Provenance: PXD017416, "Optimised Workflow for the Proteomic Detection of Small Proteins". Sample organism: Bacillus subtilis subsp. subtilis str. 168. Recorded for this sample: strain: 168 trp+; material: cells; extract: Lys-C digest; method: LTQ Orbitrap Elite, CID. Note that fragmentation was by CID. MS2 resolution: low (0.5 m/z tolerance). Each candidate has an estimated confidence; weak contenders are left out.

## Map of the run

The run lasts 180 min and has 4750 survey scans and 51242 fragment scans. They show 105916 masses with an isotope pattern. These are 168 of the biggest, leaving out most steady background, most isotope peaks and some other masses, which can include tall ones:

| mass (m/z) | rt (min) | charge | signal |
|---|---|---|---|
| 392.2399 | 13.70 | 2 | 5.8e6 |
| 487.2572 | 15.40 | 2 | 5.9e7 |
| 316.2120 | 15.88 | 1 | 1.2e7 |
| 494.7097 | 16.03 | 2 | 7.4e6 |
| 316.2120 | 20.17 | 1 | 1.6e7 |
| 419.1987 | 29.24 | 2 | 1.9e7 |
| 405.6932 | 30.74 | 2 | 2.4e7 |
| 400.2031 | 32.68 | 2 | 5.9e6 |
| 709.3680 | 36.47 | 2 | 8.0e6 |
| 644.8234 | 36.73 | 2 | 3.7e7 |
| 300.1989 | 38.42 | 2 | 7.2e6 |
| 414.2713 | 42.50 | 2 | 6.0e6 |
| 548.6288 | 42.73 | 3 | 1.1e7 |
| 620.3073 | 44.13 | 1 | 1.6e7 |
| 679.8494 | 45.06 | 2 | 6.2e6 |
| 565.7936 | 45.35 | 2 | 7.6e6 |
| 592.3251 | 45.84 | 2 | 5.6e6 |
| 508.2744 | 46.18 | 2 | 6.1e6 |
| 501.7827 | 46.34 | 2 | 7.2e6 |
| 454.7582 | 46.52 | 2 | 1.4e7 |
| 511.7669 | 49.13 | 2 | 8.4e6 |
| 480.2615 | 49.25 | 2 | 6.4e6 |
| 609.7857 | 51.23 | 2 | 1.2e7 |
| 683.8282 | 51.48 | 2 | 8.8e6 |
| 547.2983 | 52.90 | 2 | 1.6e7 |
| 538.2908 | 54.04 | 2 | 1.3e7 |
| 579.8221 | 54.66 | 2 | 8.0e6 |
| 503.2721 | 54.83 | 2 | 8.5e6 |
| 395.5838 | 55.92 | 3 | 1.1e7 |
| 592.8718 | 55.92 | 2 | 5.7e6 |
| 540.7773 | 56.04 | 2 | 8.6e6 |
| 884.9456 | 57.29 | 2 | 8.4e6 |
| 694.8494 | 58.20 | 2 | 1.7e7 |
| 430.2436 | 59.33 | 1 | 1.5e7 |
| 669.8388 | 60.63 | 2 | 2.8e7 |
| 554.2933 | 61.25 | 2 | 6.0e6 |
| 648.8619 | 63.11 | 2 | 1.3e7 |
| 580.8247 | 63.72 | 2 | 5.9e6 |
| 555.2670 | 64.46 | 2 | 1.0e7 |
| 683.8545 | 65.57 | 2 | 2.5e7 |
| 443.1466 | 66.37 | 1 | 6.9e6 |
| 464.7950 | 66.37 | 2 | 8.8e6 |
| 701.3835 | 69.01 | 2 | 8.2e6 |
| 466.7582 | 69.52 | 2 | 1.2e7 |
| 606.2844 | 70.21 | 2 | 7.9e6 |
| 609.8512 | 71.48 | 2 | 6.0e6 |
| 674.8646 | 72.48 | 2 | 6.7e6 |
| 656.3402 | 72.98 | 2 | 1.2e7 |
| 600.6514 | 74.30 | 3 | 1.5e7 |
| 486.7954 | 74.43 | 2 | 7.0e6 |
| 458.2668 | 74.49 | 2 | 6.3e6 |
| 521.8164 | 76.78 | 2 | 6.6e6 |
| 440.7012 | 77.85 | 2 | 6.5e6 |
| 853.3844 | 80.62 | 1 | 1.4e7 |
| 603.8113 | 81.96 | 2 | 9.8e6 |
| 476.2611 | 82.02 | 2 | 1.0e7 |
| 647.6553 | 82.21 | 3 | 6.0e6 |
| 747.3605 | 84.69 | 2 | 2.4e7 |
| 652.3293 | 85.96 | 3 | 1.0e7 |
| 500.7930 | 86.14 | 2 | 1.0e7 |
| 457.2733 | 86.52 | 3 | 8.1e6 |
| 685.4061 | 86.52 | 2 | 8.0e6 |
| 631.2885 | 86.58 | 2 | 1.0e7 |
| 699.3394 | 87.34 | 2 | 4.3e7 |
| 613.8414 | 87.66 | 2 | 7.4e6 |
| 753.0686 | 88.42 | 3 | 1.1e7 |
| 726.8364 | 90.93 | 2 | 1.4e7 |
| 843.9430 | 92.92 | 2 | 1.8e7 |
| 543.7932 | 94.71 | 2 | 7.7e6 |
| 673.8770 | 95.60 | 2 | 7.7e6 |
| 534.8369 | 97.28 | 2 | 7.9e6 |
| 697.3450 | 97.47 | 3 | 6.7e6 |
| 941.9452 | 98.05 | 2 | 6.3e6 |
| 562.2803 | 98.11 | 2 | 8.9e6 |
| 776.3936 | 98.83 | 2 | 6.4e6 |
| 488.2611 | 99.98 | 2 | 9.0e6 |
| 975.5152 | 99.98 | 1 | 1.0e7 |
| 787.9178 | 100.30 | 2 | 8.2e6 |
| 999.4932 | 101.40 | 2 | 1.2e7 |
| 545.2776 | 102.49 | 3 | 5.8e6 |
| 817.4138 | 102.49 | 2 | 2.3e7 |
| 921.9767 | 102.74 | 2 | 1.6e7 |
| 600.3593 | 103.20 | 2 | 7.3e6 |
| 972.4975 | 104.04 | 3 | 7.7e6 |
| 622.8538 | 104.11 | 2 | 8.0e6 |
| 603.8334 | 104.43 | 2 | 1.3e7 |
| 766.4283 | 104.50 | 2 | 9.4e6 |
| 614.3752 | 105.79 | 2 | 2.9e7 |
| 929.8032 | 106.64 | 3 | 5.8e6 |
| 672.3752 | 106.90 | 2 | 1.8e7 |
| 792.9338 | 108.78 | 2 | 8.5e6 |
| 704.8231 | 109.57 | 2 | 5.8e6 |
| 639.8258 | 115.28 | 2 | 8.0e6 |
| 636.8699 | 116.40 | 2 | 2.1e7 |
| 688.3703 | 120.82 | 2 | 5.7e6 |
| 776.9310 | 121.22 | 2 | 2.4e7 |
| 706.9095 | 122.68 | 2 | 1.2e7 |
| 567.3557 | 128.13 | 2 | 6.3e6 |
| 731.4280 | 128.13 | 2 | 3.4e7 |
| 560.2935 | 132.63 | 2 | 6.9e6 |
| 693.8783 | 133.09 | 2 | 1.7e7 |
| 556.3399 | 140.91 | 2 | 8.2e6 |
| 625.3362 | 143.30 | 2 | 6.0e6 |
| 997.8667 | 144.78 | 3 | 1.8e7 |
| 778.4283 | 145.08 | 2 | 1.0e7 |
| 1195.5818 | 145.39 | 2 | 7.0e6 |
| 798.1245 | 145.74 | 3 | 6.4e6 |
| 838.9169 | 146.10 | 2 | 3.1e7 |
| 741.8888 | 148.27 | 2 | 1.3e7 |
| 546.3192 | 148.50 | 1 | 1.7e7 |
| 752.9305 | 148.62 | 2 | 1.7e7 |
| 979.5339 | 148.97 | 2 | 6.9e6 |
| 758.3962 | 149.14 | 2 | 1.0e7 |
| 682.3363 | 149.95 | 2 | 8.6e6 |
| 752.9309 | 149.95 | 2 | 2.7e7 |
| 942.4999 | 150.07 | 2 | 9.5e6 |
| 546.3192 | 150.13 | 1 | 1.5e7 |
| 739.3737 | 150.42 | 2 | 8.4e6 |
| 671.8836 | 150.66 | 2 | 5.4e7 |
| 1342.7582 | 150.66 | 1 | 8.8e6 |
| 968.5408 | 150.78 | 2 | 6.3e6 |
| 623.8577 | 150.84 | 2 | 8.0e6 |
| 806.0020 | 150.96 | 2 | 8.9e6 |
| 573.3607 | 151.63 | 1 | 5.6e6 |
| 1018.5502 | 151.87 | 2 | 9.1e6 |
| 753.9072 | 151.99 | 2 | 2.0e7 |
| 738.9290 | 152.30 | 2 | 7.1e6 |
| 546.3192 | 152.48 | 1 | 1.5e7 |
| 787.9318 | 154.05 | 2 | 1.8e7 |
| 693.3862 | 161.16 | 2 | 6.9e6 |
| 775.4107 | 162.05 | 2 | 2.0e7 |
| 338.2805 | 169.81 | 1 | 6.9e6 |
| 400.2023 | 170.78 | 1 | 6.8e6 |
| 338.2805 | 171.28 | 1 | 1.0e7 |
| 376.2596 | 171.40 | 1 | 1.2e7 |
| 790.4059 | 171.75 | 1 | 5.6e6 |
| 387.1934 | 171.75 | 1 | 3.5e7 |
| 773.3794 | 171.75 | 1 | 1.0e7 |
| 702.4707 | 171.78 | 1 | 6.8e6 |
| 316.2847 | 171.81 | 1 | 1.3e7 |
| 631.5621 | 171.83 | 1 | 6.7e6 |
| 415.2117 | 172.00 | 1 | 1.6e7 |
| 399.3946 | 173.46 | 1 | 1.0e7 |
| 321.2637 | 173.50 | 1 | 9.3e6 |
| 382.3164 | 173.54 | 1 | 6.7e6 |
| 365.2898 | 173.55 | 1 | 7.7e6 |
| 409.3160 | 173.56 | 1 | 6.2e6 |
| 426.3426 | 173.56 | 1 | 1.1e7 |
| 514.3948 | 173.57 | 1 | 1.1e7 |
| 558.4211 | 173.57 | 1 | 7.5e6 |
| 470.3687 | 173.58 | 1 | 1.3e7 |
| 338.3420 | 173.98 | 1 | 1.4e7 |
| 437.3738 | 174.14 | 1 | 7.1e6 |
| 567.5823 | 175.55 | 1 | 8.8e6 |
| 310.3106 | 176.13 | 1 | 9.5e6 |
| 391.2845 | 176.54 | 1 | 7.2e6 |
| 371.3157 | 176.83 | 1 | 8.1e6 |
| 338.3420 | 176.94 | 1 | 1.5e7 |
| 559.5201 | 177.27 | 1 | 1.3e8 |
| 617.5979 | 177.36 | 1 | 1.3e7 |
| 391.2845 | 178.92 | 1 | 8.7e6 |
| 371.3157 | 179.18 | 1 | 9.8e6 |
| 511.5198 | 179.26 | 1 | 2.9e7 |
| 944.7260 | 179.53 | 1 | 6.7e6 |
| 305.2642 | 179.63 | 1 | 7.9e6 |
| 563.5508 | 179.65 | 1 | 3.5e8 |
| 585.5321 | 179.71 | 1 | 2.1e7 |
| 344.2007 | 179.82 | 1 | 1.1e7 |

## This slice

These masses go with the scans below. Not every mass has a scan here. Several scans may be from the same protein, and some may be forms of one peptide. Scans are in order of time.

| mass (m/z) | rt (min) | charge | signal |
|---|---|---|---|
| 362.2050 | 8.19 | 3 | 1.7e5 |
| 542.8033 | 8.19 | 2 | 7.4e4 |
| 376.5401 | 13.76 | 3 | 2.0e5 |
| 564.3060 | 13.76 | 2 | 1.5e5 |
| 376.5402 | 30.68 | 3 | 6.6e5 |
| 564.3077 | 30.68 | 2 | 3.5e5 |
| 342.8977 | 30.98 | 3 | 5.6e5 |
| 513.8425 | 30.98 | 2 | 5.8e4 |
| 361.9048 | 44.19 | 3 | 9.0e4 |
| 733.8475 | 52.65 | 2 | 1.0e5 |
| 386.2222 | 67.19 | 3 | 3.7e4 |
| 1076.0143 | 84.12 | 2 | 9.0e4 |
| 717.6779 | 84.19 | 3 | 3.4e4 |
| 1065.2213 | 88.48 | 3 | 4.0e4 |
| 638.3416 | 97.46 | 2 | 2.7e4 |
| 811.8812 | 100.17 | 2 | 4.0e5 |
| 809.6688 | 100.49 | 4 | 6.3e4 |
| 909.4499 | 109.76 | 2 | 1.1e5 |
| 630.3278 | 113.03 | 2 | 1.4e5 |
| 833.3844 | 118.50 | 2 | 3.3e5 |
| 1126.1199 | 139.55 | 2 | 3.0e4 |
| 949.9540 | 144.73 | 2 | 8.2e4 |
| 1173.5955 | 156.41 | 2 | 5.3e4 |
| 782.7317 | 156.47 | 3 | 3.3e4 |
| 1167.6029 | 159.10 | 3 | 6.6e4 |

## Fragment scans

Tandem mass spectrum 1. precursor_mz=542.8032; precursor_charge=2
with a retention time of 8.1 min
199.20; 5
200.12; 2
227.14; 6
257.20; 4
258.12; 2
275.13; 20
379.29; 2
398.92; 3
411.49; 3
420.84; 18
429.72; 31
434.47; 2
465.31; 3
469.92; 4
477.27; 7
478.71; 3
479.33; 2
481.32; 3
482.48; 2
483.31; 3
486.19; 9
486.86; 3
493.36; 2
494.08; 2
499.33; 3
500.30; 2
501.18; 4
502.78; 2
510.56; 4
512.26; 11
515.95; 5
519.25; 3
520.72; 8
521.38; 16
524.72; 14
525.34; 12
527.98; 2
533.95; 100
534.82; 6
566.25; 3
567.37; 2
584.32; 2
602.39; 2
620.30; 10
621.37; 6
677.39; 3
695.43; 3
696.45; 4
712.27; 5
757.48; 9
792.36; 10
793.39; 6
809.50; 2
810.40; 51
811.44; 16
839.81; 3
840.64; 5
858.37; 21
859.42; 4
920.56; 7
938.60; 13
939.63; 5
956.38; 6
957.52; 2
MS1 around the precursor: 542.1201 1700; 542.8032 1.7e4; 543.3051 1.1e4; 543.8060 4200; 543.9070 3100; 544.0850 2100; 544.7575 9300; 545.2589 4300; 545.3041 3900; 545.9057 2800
Ion assignments: y2 +KK = 275.13 | y4 +ED = 519.25 | y5 +T = 620.30 | y6 +H = 757.48 | y7 +T = 858.37 | y7++ = 429.72 | y8++ +L = 486.19 | b2 +IL = 227.14 | b4 +TH = 465.31 | b5 +T = 566.25 | b6 +E = 695.43 | b7 +D = 810.40 | b8 +K = 938.60 | y2-H2O = 257.20 | y4-H2O = 501.18 | y7-H2O++ = 420.84 | b6-H2O = 677.39 | b7-H2O = 792.36 | a2 = 199.20 | precursor-H2O++ = 533.95 | b7-H2O iso1 = 793.39 | b7 iso1 = 811.44 | y7 iso1 = 859.42 | b8 iso1 = 939.63
Possible identities:
- ILTHTEDKK (99%)
Source protein: ATP-dependent Clp protease proteolytic subunit (clpP, P80244)

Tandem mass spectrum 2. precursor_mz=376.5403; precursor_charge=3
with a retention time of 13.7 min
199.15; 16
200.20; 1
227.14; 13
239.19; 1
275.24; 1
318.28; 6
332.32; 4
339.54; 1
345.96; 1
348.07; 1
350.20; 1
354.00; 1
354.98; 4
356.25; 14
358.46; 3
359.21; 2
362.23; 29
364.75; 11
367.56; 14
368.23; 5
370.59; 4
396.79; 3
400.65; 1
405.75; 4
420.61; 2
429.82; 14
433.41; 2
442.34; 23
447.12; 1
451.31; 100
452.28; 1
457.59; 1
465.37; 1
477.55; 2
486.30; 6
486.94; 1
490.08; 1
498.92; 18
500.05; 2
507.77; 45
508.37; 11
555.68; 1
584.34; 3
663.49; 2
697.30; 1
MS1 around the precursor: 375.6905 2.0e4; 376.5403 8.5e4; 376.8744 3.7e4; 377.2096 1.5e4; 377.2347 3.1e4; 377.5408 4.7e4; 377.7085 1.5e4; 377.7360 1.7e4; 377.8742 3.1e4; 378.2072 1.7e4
Compared with scan 1, this peptide measures about 43.01 Da heavier. Shared peaks include scan 1's b2. Moved by the same mass, divided by the ion's charge: scan 1's y2 to 318.28, y5 to 663.49, y7++ to 451.31, y8++ to 507.77.
Ion assignments: y2 +K[Carbamyl]K = 318.28 | y5 +TED = 663.49 | y5++ = 332.32 | y7++ +TH = 451.31 | y8++ +L = 507.77 | b2 +IL = 227.14 | b7++ = 405.75 | y7-H2O++ = 442.34 | y8-H2O++ = 498.92 | b7-H2O++ = 396.79 | a2 = 199.15 | precursor-H2O+++ = 370.59
Possible identities:
- ILTHTEDK[Carbamyl]K (70%)
- ILTHTEDKK[Carbamyl] (15%)
Same sequence; the site is what is uncertain.
Source protein: ATP-dependent Clp protease proteolytic subunit (clpP, P80244)

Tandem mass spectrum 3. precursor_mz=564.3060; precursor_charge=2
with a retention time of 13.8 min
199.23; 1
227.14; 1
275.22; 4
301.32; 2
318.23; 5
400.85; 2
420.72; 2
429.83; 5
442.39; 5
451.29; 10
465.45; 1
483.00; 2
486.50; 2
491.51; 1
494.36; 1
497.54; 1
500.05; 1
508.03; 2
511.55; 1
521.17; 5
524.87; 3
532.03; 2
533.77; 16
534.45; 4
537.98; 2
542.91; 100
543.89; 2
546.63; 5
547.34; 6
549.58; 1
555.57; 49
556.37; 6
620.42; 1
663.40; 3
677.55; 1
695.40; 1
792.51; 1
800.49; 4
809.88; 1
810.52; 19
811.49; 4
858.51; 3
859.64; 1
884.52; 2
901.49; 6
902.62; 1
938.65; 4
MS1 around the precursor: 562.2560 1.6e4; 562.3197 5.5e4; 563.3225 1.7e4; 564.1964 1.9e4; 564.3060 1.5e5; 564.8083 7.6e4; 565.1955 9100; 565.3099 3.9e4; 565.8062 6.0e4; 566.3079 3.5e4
Compared with scan 1, the neutral mass is about 43.01 Da heavier. The peaks in common include scan 1's b7. Moved by the same mass, divided by the ion's charge: scan 1's y2 to 318.23, y5 to 663.40, y6 to 800.49, y7 to 901.49, y7++ to 451.29.
Ion assignments: y2 +K[Carbamyl]K = 318.23 | y5 +TED = 663.40 | y6 +H = 800.49 | y7 +T = 901.49 | y7++ = 451.29 | b7 = 810.52 | y7-H2O++ = 442.39 | precursor-H2O++ = 555.57 | b7 iso1 = 811.49 | y7 iso1 = 902.62
Possible identities:
- ILTHTEDK[Carbamyl]K (80%)
- ILTHTEDKK[Carbamyl] (10%)
Same sequence; the site is what is uncertain.
Source protein: ATP-dependent Clp protease proteolytic subunit (clpP, P80244)

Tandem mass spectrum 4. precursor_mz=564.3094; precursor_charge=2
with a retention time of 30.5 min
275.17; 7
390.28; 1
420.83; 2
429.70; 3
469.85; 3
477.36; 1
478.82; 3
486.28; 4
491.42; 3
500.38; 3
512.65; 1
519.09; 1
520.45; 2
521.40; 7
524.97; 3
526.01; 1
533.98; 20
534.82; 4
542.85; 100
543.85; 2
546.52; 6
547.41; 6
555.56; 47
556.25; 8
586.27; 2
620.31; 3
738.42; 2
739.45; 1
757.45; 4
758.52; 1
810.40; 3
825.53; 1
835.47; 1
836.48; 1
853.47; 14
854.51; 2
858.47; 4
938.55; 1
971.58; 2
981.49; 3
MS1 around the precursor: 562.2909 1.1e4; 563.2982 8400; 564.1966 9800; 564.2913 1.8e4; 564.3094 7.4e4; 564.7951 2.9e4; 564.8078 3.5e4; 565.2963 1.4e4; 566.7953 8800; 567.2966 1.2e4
Against scan 1, this peptide measures about 43.01 Da heavier. The peaks in common include scan 1's y2, y5, y6, y7, y7++ and y8++. Shifted by that mass: scan 1's b6 to 738.42, b7 to 853.47, b8 to 981.49.
Ion assignments: y2 +KK = 275.17 | y3 +D = 390.28 | y5 +TE = 620.31 | y6 +H = 757.45 | y7 +T = 858.47 | y7++ = 429.70 | y8++ +L = 486.28 | b6 = 738.42 | b7 +D = 853.47 | b8 +K = 981.49 | precursor-H2O++ = 555.56 | precursor-NH3++ = 556.25 | y6 iso1 = 758.52 | b7 iso1 = 854.51
Possible identities:
- [Carbamyl]-ILTHTEDKK (85%)
Source protein: ATP-dependent Clp protease proteolytic subunit (clpP, P80244)

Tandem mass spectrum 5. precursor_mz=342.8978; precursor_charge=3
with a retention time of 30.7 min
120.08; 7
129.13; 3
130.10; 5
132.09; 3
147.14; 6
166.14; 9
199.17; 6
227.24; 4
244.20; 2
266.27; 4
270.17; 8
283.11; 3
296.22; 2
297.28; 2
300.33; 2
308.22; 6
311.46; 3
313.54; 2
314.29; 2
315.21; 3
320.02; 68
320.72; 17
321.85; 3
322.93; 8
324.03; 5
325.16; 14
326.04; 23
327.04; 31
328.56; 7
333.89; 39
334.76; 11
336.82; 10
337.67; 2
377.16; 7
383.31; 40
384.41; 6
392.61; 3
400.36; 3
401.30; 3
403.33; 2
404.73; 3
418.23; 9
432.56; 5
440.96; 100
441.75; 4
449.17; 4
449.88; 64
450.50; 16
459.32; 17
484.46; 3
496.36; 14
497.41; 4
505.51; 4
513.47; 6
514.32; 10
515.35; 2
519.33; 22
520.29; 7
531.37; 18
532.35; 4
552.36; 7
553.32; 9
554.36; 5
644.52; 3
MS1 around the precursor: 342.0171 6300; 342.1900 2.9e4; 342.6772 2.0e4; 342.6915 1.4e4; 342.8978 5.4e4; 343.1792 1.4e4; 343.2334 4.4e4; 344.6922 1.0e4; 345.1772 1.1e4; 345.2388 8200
Ion assignments: y1 +K = 147.14 | y3 +RD = 418.23 | y4 +L = 531.37 | y4++ = 266.27 | y5++ +L = 322.93 | b2 +RI = 270.17 | b4 +LL = 496.36 | b7++ +LRD = 440.96 | y1-NH3 = 130.10 | y4-NH3 = 514.32 | b3 or b6++ = 383.31 | b4 iso1 = 497.41 | y4-NH3 iso1 = 515.35 | y4 iso1 = 532.35
Possible identities:
- RILLLRDK (99%)
Source protein: ATP-dependent Clp protease proteolytic subunit (clpP, P80244)

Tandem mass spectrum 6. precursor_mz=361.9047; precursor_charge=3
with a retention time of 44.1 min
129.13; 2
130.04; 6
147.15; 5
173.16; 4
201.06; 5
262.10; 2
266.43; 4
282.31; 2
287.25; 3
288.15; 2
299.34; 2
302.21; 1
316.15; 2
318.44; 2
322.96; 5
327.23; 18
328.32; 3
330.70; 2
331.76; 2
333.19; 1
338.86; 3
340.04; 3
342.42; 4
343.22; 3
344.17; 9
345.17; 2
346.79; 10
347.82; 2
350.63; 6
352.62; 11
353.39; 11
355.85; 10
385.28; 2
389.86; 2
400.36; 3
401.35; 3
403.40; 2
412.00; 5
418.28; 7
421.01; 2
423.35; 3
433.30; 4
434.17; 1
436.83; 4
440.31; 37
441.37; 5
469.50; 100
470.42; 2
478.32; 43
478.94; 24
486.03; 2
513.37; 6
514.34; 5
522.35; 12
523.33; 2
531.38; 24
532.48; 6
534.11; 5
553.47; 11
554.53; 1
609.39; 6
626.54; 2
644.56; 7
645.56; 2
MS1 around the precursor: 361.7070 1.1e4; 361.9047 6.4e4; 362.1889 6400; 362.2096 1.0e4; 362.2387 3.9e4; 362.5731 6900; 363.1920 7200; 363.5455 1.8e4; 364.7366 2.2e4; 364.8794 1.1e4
Relative to scan 5, the neutral mass is about 57.02 Da heavier. The peaks in common include that scan's y1, y3 and y4. Shifted by that mass, divided by the ion's charge: that scan's b2 to 327.23, b4 to 553.47, b7++ to 469.50.
Ion assignments: y1 +K = 147.15 | y3 +RD = 418.28 | y4 +L = 531.38 | b2 +[Carbamidomethyl]-RI = 327.23 | b3 +L = 440.31 | b4 +L = 553.47 | b7++ +LRD = 469.50 | y1-H2O = 129.13 | b3-NH3 = 423.35 | a2 = 299.34 | precursor-H2O+++ = 355.85 | b3 iso1 = 441.37 | y4 iso1 = 532.48 | b4 iso1 = 554.53
Possible identities:
- [Carbamidomethyl]-RILLLRDK (70%)
Source protein: ATP-dependent Clp protease proteolytic subunit (clpP, P80244), if the peptide is right

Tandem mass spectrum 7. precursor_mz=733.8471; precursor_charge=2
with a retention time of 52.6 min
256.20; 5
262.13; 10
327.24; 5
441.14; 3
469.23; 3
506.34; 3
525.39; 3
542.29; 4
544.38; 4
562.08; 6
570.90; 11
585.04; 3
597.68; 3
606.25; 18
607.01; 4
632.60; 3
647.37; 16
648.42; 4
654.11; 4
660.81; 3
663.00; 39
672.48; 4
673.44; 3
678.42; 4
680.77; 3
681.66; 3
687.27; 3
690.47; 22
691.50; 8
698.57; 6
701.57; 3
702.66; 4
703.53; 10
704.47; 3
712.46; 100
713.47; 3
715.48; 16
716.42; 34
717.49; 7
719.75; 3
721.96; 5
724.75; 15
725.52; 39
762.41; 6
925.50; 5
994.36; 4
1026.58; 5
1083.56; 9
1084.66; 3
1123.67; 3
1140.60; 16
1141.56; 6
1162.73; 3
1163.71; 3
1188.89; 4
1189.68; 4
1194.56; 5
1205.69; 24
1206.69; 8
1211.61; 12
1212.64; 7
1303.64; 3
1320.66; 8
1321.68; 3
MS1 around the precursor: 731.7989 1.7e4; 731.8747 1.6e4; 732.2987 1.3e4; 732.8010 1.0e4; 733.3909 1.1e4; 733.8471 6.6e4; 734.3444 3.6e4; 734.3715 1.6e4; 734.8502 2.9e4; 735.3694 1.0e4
Ion assignments: y2 +DK = 262.13 | y5 +RND = 647.37 | y6 +D = 762.41 | y7 +Y = 925.50 | y8 +T = 1026.58 | y9 +G = 1083.56 | y10 +G = 1140.60 | y10++ = 570.90 | y11 +A = 1211.61 | y11++ = 606.25 | y12++ +I = 663.00 | b2 +[Carbamyl]-VI = 256.20 | b3 +A = 327.24 | b11 = 1205.69 | b12 +D = 1320.66 | y11-NH3 = 1194.56 | b12-NH3 = 1303.64 | precursor-H2O++ = 724.75 | y5 iso1 = 648.42 | y9 iso1 = 1084.66 | y10 iso1 = 1141.56 | b11 iso1 = 1206.69 | y11 iso1 = 1212.64 | b12 iso1 = 1321.68
Possible identities:
- [Carbamyl]-VIAGGTYDRNDDK (85%)
Source protein: Succinate-semialdehyde dehydrogenase [NADP(+)] (gabD, P94428)

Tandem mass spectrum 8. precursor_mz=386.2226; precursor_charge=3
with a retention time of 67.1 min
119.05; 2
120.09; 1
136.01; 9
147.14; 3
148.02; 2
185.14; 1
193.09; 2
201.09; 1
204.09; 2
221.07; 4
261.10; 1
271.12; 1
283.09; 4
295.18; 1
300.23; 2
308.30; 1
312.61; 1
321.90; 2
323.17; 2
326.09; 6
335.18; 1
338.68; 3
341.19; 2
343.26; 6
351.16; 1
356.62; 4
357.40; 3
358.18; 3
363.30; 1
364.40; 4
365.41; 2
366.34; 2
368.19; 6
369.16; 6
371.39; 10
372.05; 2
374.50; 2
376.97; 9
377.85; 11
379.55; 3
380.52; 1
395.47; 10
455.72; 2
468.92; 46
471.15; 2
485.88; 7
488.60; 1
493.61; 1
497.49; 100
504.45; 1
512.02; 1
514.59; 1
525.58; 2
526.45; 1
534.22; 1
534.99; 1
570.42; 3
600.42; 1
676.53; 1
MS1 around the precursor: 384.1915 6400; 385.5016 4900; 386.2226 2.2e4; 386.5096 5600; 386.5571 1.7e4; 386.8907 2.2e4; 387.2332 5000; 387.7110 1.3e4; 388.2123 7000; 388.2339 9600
Ion assignments: y1 +K = 147.14 | y5++ = 338.68 | y6++ +I = 395.47 | y7++ +F = 468.92 | y8++ +G = 497.49 | b2 +YG = 221.07 | b3 +F = 368.19 | a2 = 193.09 | imm Y = 136.01
Possible identities:
- YGFIIRYPK (99%)
Source protein: Putative carboxypeptidase YodJ (yodJ, O34866)

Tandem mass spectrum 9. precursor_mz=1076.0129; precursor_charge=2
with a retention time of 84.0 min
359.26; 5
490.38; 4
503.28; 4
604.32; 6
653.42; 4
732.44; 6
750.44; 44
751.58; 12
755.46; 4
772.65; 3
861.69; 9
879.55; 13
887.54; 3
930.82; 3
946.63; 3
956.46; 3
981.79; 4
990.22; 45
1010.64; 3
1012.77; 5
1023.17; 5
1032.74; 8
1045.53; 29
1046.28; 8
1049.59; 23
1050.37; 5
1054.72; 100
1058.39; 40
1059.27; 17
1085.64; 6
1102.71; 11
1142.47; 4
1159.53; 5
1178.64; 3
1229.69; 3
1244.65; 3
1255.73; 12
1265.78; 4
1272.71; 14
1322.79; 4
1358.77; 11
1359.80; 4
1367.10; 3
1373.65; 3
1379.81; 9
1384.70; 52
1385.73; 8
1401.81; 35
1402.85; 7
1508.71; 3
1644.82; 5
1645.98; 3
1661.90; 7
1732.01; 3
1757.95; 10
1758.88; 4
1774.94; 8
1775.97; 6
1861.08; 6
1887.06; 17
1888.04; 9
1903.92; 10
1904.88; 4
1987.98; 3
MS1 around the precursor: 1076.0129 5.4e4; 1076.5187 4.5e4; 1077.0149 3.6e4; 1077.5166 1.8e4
Ion assignments: y4 = 490.38 | y5 +Y = 653.42 | y6 +P = 750.44 | y7 +E = 879.55 | y9 +GI = 1049.59 | y10 +E = 1178.64 | y11 +S = 1265.78 | y12 +G = 1322.79 | y13 +G = 1379.81 | y14 +E = 1508.71 | y16++ +GR = 861.69 | y18++ +GI = 946.63 | y19++ +S = 990.22 | b7 = 772.65 | b11 = 1102.71 | b12 +G = 1159.53 | b13 +I = 1272.71 | b14 +E = 1401.81 | b16 +PY = 1661.90 | b17 +L = 1774.94 | b18 +E = 1903.92 | y3-H2O = 359.26 | y6-H2O = 732.44 | y9-NH3 = 1032.74 | b7-NH3 = 755.46 | b10-NH3 = 956.46 | b11-NH3 = 1085.64 | b13-NH3 = 1255.73 | b14-NH3 = 1384.70 | b16-NH3 = 1644.82 | b17-NH3 = 1757.95 | b18-NH3 = 1887.06 | b19-NH3 = 1987.98 | a13 = 1244.65 | a14 = 1373.65 | y6 iso1 = 751.58 | b14-NH3 iso1 = 1385.73 | b14 iso1 = 1402.85 | b16-NH3 iso1 = 1645.98 | b17-NH3 iso1 = 1758.88 | b17 iso1 = 1775.97 | b18-NH3 iso1 = 1888.04 | b18 iso1 = 1904.88
Possible identities:
- [Carbamyl]-ESGIGREGGSEGIEPYLETK (90%)
Source protein: Succinate-semialdehyde dehydrogenase [NADP(+)] (gabD, P94428)

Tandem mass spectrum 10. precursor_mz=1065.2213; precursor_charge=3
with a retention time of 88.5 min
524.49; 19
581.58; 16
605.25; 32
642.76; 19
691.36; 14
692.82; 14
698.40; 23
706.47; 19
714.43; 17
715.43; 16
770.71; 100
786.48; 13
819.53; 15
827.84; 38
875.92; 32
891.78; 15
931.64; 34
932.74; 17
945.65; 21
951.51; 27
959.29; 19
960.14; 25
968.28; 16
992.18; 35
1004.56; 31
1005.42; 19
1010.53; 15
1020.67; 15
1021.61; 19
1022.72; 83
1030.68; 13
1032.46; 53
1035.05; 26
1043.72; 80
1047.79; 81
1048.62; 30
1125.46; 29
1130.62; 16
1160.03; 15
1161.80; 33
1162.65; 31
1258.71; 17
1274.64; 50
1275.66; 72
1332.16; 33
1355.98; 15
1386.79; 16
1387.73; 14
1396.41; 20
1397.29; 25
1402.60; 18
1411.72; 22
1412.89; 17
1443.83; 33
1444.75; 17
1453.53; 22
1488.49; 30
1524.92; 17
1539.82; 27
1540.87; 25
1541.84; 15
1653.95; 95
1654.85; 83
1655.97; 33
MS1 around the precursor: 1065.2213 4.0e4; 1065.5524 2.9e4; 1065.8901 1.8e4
Ion assignments: y9 = 945.65 | y11 +GQ = 1130.62 | y12 +Q = 1258.71 | y14 +GA = 1386.79 | y15 +G = 1443.83 | y17 +PL = 1653.95 | y17++ = 827.84 | y27++ = 1402.60 | b9 = 1030.68 | b10 +M = 1161.80 | b10++ = 581.58 | b11 +I = 1274.64 | b12 +H = 1411.72 | b12++ = 706.47 | b14++ +Q[Deamidated]P = 819.53 | b15++ +L = 875.92 | b19++ = 1032.46 | b21++ +GQ = 1125.46 | b24++ +ATE = 1275.66 | b25++ +I = 1332.16 | b27++ +EI = 1453.53 | b6-NH3 = 698.40 | b8 or b26+++ = 931.64 | y14 iso1 = 1387.73 | b12 iso1 = 1412.89 | y15 iso1 = 1444.75 | y17 iso1 = 1654.85
Possible identities:
- RYALPNSEVMIHQ[Deamidated]PLGGAQGQATEIEIAAK (55%)
- RYALPNSEVMIHQPLGGAQGQATEIEIAAK selected as M+1 (25%)
The 1 Da shift has two readings: isotope or deamidation.
Source protein: ATP-dependent Clp protease proteolytic subunit (clpP, P80244)

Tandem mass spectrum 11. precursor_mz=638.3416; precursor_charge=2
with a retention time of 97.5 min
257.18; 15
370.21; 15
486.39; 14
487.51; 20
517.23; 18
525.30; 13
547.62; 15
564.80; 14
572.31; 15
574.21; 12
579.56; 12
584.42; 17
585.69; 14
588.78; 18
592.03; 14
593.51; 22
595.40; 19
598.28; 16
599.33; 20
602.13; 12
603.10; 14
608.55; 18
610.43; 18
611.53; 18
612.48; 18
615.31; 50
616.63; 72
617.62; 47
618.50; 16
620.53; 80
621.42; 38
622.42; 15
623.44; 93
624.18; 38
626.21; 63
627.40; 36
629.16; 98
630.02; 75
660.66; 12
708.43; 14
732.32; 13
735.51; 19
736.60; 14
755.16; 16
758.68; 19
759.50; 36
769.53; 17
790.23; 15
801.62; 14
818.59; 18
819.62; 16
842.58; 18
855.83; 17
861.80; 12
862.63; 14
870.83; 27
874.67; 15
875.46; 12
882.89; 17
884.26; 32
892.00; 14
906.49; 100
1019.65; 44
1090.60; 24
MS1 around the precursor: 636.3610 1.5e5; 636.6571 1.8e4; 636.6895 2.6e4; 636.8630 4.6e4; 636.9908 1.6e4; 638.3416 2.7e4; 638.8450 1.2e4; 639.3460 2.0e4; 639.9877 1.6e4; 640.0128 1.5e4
Ion assignments: y6 = 759.50 | y7 +F = 906.49 | y8 +I = 1019.65 | y9 +A = 1090.60 | b3 +GQA = 257.18 | b4 +I = 370.21 | b5 +F = 517.23 | precursor-H2O++ = 629.16
Possible identities:
- GQAIFEPISWK (60%)
Source protein: Probable oxidoreductase YoaE (yoaE, C0SP82), if the peptide is right

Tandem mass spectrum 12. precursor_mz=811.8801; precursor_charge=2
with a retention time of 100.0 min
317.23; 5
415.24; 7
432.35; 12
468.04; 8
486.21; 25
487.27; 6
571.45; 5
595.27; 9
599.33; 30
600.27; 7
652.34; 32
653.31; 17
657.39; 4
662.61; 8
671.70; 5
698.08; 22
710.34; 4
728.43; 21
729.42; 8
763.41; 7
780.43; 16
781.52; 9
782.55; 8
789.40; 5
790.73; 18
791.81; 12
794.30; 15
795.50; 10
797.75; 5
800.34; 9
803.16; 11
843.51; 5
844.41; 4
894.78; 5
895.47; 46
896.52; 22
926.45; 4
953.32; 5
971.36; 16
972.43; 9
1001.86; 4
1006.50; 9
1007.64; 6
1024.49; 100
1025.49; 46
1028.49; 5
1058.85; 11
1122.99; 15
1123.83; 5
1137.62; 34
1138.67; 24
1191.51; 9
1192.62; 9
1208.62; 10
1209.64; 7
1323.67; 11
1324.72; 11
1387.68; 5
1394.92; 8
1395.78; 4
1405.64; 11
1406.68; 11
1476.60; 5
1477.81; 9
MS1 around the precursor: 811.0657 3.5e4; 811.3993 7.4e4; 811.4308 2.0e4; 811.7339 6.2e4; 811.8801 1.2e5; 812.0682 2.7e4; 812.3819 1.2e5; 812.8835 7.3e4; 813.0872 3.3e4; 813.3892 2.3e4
Ion assignments: y3 +VAK = 317.23 | y4 +D = 432.35 | y5 +Y = 595.27 | y6 +G = 652.34 | y7 +Q = 780.43 | y8 +D = 895.47 | y9 +E = 1024.49 | y10 +I = 1137.62 | y11 +A = 1208.62 | y12 +D = 1323.67 | y12++ = 662.61 | y13++ +A = 698.08 | b5 = 486.21 | b6 +I = 599.33 | b7 +E = 728.43 | b8 +D = 843.51 | b9 +Q = 971.36 | b10 +G = 1028.49 | b11 +Y = 1191.51 | b13 +DV = 1405.64 | b14 +A = 1476.60 | y7-NH3 = 763.41 | y9-H2O = 1006.50 | b7-H2O = 710.34 | b9-H2O = 953.32 | b13-H2O = 1387.68 | a6 = 571.45 | precursor-H2O++ = 803.16 | b5 iso1 = 487.27 | b6 iso1 = 600.27 | y6 iso1 = 653.31 | b7 iso1 = 729.42 | y7 iso1 = 781.52 | y8 iso1 = 896.52 | b9 iso1 = 972.43 | y9-H2O iso1 = 1007.64 | y9 iso1 = 1025.49 | y10 iso1 = 1138.67 | y11 iso1 = 1209.64 | y12 iso1 = 1324.72 | b13 iso1 = 1406.68
Possible identities:
- DIADAIEDQGYDVAK (99%)
Source protein: Copper chaperone CopZ (copZ, O32221)

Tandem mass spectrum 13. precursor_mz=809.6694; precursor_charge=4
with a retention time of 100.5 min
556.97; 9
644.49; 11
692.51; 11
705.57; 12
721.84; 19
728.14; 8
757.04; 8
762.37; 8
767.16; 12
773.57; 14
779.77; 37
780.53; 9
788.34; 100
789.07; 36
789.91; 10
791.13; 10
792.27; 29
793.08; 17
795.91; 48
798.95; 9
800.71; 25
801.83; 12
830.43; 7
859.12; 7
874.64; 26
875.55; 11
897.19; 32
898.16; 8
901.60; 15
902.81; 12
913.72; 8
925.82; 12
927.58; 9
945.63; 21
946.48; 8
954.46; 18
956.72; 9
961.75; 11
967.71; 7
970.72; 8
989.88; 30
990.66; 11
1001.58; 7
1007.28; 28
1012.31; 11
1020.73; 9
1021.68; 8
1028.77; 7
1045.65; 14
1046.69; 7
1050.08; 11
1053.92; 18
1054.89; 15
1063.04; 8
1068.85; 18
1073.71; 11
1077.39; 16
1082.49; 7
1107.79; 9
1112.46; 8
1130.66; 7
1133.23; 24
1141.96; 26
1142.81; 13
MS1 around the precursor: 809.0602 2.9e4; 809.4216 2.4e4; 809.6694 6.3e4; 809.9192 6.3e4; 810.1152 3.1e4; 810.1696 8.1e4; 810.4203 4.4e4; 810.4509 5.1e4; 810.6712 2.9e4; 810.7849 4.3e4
Ion assignments: y7 = 773.57 | y8 +T = 874.64 | y9 +A = 945.63 | y11 +GQ = 1130.66 | b12++ = 728.14 | b15++ +QPL = 897.19 | b16++ +G = 925.82 | b18++ +GA = 989.88 | b19++ +Q = 1053.92 | b22+++ +GQA = 788.34 | y9-H2O = 927.58 | y6 or b5 = 644.49 | y10 or b9 = 1073.71 | y8 iso1 = 875.55 | y9 iso1 = 946.48
Possible identities:
- [Carbamyl]-RYALPNSEVMIHQPLGGAQGQATEIEIAAK (65%)
Source protein: ATP-dependent Clp protease proteolytic subunit (clpP, P80244), if the peptide is right

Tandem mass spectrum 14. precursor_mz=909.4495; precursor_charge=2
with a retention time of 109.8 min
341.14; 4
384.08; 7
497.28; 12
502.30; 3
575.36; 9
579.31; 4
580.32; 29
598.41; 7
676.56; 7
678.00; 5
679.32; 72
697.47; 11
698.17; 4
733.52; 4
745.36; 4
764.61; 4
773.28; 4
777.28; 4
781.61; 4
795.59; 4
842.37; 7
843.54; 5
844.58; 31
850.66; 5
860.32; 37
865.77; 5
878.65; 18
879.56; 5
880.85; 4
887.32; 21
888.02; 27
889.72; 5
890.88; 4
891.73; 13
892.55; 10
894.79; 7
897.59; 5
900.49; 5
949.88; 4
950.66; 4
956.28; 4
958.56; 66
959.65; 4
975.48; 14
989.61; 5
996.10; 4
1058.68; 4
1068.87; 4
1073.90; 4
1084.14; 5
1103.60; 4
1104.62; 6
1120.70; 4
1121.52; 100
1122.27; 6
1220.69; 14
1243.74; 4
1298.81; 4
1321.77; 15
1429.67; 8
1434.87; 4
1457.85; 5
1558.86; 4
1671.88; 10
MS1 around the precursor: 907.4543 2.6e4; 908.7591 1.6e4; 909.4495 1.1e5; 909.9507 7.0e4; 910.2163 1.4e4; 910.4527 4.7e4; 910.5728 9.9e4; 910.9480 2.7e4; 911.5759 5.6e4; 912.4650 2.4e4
Ion assignments: y5 = 575.36 | y6 +T = 676.56 | y8 +PA = 844.58 | y9 +N = 958.56 | y10 +Y = 1121.52 | y11 +V = 1220.69 | y12 +T = 1321.77 | y13 +L = 1434.87 | b3 +[Carbamyl]-PDQ = 384.08 | b4 +L = 497.28 | b5 +T = 598.41 | b6 +V = 697.47 | b7 +Y = 860.32 | b11 = 1243.74 | b13 +GE = 1429.67 | b14 +E = 1558.86 | b15 +I = 1671.88 | y10-H2O = 1103.60 | y10-NH3 = 1104.62 | b5-H2O = 580.32 | b6-H2O = 679.32 | b7-H2O = 842.37 | precursor-H2O++ = 900.49 | y9 iso1 = 959.65
Possible identities:
- [Carbamyl]-PDQLTVYNPATGEEIK (85%)
Source protein: Succinate-semialdehyde dehydrogenase [NADP(+)] (gabD, P94428)

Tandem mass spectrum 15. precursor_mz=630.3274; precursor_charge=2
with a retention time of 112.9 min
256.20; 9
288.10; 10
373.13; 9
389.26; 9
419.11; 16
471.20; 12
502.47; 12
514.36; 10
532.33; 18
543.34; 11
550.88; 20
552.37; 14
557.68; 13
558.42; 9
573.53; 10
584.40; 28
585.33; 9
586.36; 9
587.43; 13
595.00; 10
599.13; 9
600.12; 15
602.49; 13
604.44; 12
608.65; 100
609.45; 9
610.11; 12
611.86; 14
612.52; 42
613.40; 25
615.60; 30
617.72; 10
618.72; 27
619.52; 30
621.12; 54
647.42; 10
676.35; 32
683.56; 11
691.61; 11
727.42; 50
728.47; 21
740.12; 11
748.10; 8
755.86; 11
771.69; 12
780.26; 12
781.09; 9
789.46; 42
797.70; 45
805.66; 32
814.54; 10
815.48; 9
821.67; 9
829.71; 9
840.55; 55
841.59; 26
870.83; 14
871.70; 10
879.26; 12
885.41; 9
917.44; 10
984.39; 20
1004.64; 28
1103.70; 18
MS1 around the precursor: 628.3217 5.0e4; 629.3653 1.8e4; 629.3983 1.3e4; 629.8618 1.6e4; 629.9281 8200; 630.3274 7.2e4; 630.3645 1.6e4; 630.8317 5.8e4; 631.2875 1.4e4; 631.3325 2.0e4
Ion assignments: y6 = 676.35 | y7 +I = 789.46 | y8 +Q = 917.44 | y9 +S = 1004.64 | y10 +V = 1103.70 | y10++ = 552.37 | b2 +[Carbamyl]-IV = 256.20 | b4 +SQ = 471.20 | b5 +I = 584.40 | b7 +DD = 814.54 | b8 +A = 885.41 | b9 +V = 984.39 | y5-H2O or y10-H2O++ = 543.34 | precursor-H2O++ = 621.12 | b5 iso1 = 585.33
Possible identities:
- [Carbamyl]-IVSQIDDAVEK (85%)
Source protein: Succinate-semialdehyde dehydrogenase [NADP(+)] (gabD, P94428)

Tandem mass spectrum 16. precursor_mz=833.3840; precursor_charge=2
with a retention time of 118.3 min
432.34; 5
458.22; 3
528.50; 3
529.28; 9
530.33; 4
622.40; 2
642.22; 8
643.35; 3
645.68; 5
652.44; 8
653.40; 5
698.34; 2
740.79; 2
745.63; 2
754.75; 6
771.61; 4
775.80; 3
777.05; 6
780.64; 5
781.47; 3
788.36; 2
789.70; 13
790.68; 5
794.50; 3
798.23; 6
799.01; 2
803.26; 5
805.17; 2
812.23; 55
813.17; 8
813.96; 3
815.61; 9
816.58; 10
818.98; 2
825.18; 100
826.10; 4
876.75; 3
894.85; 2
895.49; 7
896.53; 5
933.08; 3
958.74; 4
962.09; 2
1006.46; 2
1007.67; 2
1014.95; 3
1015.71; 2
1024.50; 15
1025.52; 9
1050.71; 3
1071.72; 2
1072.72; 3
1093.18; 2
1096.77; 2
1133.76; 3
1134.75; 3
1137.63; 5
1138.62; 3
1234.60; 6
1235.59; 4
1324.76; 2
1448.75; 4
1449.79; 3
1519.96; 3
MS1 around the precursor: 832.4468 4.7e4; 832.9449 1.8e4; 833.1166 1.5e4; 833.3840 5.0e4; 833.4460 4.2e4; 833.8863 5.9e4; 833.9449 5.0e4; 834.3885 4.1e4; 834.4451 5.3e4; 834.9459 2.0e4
Compared with scan 12, this peptide measures about 43.01 Da heavier. Recurring here: scan 12's y4, y6, y8, y9 and y10. Shifted by that mass: scan 12's b5 to 529.28, b11 to 1234.60, b13 to 1448.75.
Ion assignments: y4 = 432.34 | y6 +GY = 652.44 | y8 +DQ = 895.49 | y9 +E = 1024.50 | y10 +I = 1137.63 | b4 = 458.22 | b5 +A = 529.28 | b11 = 1234.60 | b13 +DV = 1448.75 | y9-H2O = 1006.46 | b5 iso1 = 530.33 | y9 iso1 = 1025.52 | y10 iso1 = 1138.62 | b11 iso1 = 1235.59 | b13 iso1 = 1449.79
Possible identities:
- [Carbamyl]-DIADAIEDQGYDVAK (80%)
Source protein: Copper chaperone CopZ (copZ, O32221), if the peptide is right

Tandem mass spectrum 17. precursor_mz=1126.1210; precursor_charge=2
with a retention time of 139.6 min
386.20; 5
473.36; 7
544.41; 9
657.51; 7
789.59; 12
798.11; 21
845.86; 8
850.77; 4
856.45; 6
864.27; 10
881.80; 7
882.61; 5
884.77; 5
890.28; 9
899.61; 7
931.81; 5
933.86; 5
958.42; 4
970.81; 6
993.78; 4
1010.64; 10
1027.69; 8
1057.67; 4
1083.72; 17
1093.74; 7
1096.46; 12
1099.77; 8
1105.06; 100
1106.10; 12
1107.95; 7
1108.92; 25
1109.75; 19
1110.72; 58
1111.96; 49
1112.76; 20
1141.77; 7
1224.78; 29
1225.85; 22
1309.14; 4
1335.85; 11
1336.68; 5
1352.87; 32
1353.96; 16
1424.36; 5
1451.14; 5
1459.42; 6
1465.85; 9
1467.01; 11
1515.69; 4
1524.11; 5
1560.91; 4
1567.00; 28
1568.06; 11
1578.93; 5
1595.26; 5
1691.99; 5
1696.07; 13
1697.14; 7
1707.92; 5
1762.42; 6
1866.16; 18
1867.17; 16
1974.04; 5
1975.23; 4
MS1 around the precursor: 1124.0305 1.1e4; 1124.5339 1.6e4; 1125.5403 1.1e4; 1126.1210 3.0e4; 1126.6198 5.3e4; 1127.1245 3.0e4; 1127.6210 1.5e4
Ion assignments: y4 = 473.36 | y5 +A = 544.41 | y8 +NIL = 884.77 | y10 +PE = 1110.72 | y11 +N = 1224.78 | y12 +Q = 1352.87 | y13 +I = 1465.85 | y14 +T = 1567.00 | y15 +E = 1696.07 | y17 +GL = 1866.16 | y17++ = 933.86 | b3 +[Carbamyl]-KVD = 386.20 | b8 = 899.61 | b9 +Q = 1027.69 | b10 +N = 1141.77 | b14++ = 798.11 | b15 +L = 1707.92 | b16++ +A = 890.28 | y10-NH3 = 1093.74 | y12-NH3 = 1335.85 | b9-NH3 = 1010.64 | b18-NH3 = 1974.04 | y11 iso1 = 1225.85 | y12-NH3 iso1 = 1336.68 | y12 iso1 = 1353.96 | y14 iso1 = 1568.06 | y15 iso1 = 1697.14 | y17 iso1 = 1867.17 | b18-NH3 iso1 = 1975.23
Possible identities:
- [Carbamyl]-KVDGLETIQNPENILALVNK (65%)
- K[Carbamyl]VDGLETIQNPENILALVNK (20%)
Same sequence; the site is what is uncertain.
Source protein: Putative carboxypeptidase YodJ (yodJ, O34866)

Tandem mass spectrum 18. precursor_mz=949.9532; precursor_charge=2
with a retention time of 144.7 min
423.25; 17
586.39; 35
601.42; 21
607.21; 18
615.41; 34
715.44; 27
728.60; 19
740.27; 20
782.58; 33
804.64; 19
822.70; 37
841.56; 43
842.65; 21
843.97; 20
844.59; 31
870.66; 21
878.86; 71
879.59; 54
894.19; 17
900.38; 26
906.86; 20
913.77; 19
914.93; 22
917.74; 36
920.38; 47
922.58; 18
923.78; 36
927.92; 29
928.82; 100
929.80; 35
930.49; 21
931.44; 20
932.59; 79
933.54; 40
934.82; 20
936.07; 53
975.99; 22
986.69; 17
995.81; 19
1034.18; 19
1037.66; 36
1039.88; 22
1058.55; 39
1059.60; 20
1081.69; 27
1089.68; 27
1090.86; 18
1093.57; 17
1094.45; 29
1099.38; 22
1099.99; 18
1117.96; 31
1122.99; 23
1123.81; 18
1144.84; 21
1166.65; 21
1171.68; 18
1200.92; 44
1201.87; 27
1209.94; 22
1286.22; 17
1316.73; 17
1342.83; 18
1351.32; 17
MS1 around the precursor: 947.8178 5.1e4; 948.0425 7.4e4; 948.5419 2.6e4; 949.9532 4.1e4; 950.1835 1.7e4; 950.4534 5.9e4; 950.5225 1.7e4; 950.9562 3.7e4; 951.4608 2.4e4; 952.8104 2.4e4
Ion assignments: y3 +FEK = 423.25 | y4 +Y = 586.39 | y5 +E = 715.44 | y6 +E = 844.59 | y8 +TL = 1058.55 | y9 +L = 1171.68 | y13++ = 822.70 | b6 = 728.60 | b7 +L = 841.56 | b9-H2O = 1037.66 | b10-H2O = 1166.65 | b7 iso1 = 842.65 | y8 iso1 = 1059.60
Possible identities:
- [Carbamyl]-VIQDNDLTLEEYFEK (80%)
Source protein: Putative carboxypeptidase YodJ (yodJ, O34866), if the peptide is right

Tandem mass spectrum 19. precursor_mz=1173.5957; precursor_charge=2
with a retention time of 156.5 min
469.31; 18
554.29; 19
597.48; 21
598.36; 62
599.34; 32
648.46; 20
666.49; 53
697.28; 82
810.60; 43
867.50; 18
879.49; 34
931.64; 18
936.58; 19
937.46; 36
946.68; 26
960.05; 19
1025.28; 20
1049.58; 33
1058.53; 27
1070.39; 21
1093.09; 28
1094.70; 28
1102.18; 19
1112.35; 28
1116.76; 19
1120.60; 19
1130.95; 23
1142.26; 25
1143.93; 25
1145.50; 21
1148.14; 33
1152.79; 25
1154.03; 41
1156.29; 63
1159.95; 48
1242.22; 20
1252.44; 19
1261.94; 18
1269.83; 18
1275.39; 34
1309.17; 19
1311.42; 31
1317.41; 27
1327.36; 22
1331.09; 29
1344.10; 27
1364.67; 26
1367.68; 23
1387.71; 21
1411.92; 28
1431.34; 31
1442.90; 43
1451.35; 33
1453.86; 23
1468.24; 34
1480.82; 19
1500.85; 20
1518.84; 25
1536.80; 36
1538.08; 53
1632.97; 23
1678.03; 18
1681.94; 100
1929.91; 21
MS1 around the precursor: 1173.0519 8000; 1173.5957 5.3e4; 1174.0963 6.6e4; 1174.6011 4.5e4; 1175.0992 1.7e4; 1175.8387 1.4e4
Ion assignments: y6 = 666.49 | y8 +NV = 879.49 | y9 +G = 936.58 | y10 +I = 1049.58 | y13 +GEE = 1364.67 | y15 +GD = 1536.80 | y21++ = 1094.70 | b5 = 598.36 | b6 +V = 697.28 | b7 +I = 810.60 | b8 +G = 867.50 | y6-H2O = 648.46 | y15-H2O = 1518.84 | b5 iso1 = 599.34
Possible identities:
- [Carbamyl]-DVLQVVIGDGEEIGNVFTSSPK (40%)
Source protein: Succinate-semialdehyde dehydrogenase [NADP(+)] (gabD, P94428), if the peptide is right

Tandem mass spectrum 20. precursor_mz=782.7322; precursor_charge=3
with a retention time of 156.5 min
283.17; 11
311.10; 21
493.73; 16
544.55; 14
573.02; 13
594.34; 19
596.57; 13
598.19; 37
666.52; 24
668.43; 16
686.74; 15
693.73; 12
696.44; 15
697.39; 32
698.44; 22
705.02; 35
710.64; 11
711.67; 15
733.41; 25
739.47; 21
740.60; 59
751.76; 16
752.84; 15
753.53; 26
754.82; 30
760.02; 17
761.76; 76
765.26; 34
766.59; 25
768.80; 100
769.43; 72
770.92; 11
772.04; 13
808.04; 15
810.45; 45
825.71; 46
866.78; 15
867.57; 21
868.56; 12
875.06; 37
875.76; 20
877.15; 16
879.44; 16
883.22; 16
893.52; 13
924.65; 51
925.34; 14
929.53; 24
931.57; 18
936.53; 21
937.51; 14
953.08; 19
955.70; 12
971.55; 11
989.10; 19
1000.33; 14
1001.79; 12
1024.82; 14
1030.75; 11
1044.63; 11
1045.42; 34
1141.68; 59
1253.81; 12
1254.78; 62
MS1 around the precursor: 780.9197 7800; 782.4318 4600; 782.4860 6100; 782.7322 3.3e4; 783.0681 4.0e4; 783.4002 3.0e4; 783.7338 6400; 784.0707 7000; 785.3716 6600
Ion assignments: y6 = 666.52 | y7 +V = 765.26 | y8 +N = 879.44 | y9 +G = 936.53 | y14++ = 740.60 | y15++ +G = 768.80 | y16++ +I = 825.71 | y17++ +V = 875.06 | y18++ +V = 924.65 | y20++ +LQ = 1045.42 | b5 = 598.19 | b6 +V = 697.39 | b7 +I = 810.45 | b8 +G = 867.57 | b8 iso1 = 868.56 | y9 iso1 = 937.51
Possible identities:
- [Carbamyl]-DVLQVVIGDGEEIGNVFTSSPK (35%)
Source protein: Succinate-semialdehyde dehydrogenase [NADP(+)] (gabD, P94428), if the peptide is right

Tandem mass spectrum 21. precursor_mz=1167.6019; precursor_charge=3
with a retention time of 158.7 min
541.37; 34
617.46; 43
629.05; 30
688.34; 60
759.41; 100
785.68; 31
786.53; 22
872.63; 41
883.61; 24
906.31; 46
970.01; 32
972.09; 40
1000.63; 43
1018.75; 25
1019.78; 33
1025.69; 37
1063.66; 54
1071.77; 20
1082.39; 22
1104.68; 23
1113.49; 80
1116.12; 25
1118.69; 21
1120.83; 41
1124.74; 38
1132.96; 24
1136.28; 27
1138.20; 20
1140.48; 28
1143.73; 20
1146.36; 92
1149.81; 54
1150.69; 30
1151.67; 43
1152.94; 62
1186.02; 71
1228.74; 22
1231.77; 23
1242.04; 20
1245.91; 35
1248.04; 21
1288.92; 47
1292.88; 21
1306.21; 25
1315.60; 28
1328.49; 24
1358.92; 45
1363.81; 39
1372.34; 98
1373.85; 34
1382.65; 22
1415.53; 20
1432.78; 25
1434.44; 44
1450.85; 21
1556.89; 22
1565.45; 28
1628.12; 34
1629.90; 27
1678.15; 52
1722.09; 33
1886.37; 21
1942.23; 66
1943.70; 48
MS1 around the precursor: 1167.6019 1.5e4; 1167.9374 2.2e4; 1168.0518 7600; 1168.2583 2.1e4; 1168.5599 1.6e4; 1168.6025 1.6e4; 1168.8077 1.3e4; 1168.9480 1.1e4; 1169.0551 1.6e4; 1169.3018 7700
Ion assignments: y5 = 617.46 | y6 +A = 688.34 | y7 +A = 759.41 | y8 +L = 872.63 | y9 +F = 1019.78 | y10 +L = 1132.96 | y11 +L = 1245.91 | y12 +Q = 1373.85 | y26++ = 1358.92 | y27++ +L = 1415.53 | b4 = 541.37 | b6 +ML = 785.68 | b9 +GSA = 1000.63 | b11 +ID = 1228.74 | b14 +DNV = 1556.89 | b18 = 1942.23 | b23++ = 1242.04 | b24++ +F = 1315.60 | b31++ = 1678.15 | b24-H2O++ = 1306.21
Possible identities:
- [Carbamyl]-DRIIMLGSAIDDNVANSIVSQLLFLAAEDPEK (75%)
Source protein: ATP-dependent Clp protease proteolytic subunit (clpP, P80244), if the peptide is right

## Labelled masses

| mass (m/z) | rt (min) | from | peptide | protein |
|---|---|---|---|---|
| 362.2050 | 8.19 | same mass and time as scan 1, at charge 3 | ILTHTEDKK | clpP |
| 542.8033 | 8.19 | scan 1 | ILTHTEDKK | clpP |
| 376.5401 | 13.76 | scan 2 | ILTHTEDK[Carbamyl]K (site uncertain) | clpP |
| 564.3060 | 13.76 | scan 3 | ILTHTEDK[Carbamyl]K (site uncertain) | clpP |
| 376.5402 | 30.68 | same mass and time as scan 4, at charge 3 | [Carbamyl]-ILTHTEDKK | clpP |
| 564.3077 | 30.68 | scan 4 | [Carbamyl]-ILTHTEDKK | clpP |
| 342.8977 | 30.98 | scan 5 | RILLLRDK | clpP |
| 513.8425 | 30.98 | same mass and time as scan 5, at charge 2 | RILLLRDK | clpP |
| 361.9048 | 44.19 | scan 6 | [Carbamidomethyl]-RILLLRDK (uncertain) | clpP, if the peptide is right |
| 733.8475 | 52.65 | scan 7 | [Carbamyl]-VIAGGTYDRNDDK | gabD |
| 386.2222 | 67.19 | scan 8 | YGFIIRYPK | yodJ |
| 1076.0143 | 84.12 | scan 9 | [Carbamyl]-ESGIGREGGSEGIEPYLETK | gabD |
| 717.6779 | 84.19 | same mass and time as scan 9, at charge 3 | [Carbamyl]-ESGIGREGGSEGIEPYLETK | gabD |
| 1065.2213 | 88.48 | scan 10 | RYALPNSEVMIHQ[Deamidated]PLGGAQGQATEIEIAAK (uncertain) | clpP |
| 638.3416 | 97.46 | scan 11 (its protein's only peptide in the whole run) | GQAIFEPISWK (uncertain) | yoaE, if the peptide is right (rests on one peptide) |
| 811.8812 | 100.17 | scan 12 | DIADAIEDQGYDVAK | copZ |
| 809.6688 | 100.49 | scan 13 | [Carbamyl]-RYALPNSEVMIHQPLGGAQGQATEIEIAAK (uncertain) | clpP, if the peptide is right |
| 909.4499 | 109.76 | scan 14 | [Carbamyl]-PDQLTVYNPATGEEIK | gabD |
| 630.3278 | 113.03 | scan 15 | [Carbamyl]-IVSQIDDAVEK | gabD |
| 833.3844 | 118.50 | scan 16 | [Carbamyl]-DIADAIEDQGYDVAK (uncertain) | copZ, if the peptide is right |
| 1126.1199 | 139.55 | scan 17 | [Carbamyl]-KVDGLETIQNPENILALVNK (site uncertain) | yodJ |
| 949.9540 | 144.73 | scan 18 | [Carbamyl]-VIQDNDLTLEEYFEK (uncertain) | yodJ, if the peptide is right |
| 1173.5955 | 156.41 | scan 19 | [Carbamyl]-DVLQVVIGDGEEIGNVFTSSPK (only a guess) | gabD, if the peptide is right |
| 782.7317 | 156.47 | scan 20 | [Carbamyl]-DVLQVVIGDGEEIGNVFTSSPK (only a guess) | gabD, if the peptide is right |
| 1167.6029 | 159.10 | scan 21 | [Carbamyl]-DRIIMLGSAIDDNVANSIVSQLLFLAAEDPEK (uncertain) | clpP, if the peptide is right |

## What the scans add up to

- Scans 1, 2, 3, 4, 5 and 10: 3 peptides of ATP-dependent Clp protease proteolytic subunit (clpP, P80244). These scans cover residues 112-149 and 189-197 of its 197 residues. Scans 6, 13 and 21 may belong here too.
- Scans 7, 9, 14 and 15: 4 peptides of Succinate-semialdehyde dehydrogenase [NADP(+)] (gabD, P94428). These scans cover residues 2-17, 317-327, 331-343 and 437-456 of its 462 residues. Scans 19 and 20 may belong here too.
- Scans 8 and 17: 2 peptides of Putative carboxypeptidase YodJ (yodJ, O34866). These scans cover residues 73-92 and 222-230 of its 273 residues. Scan 18 may belong here too.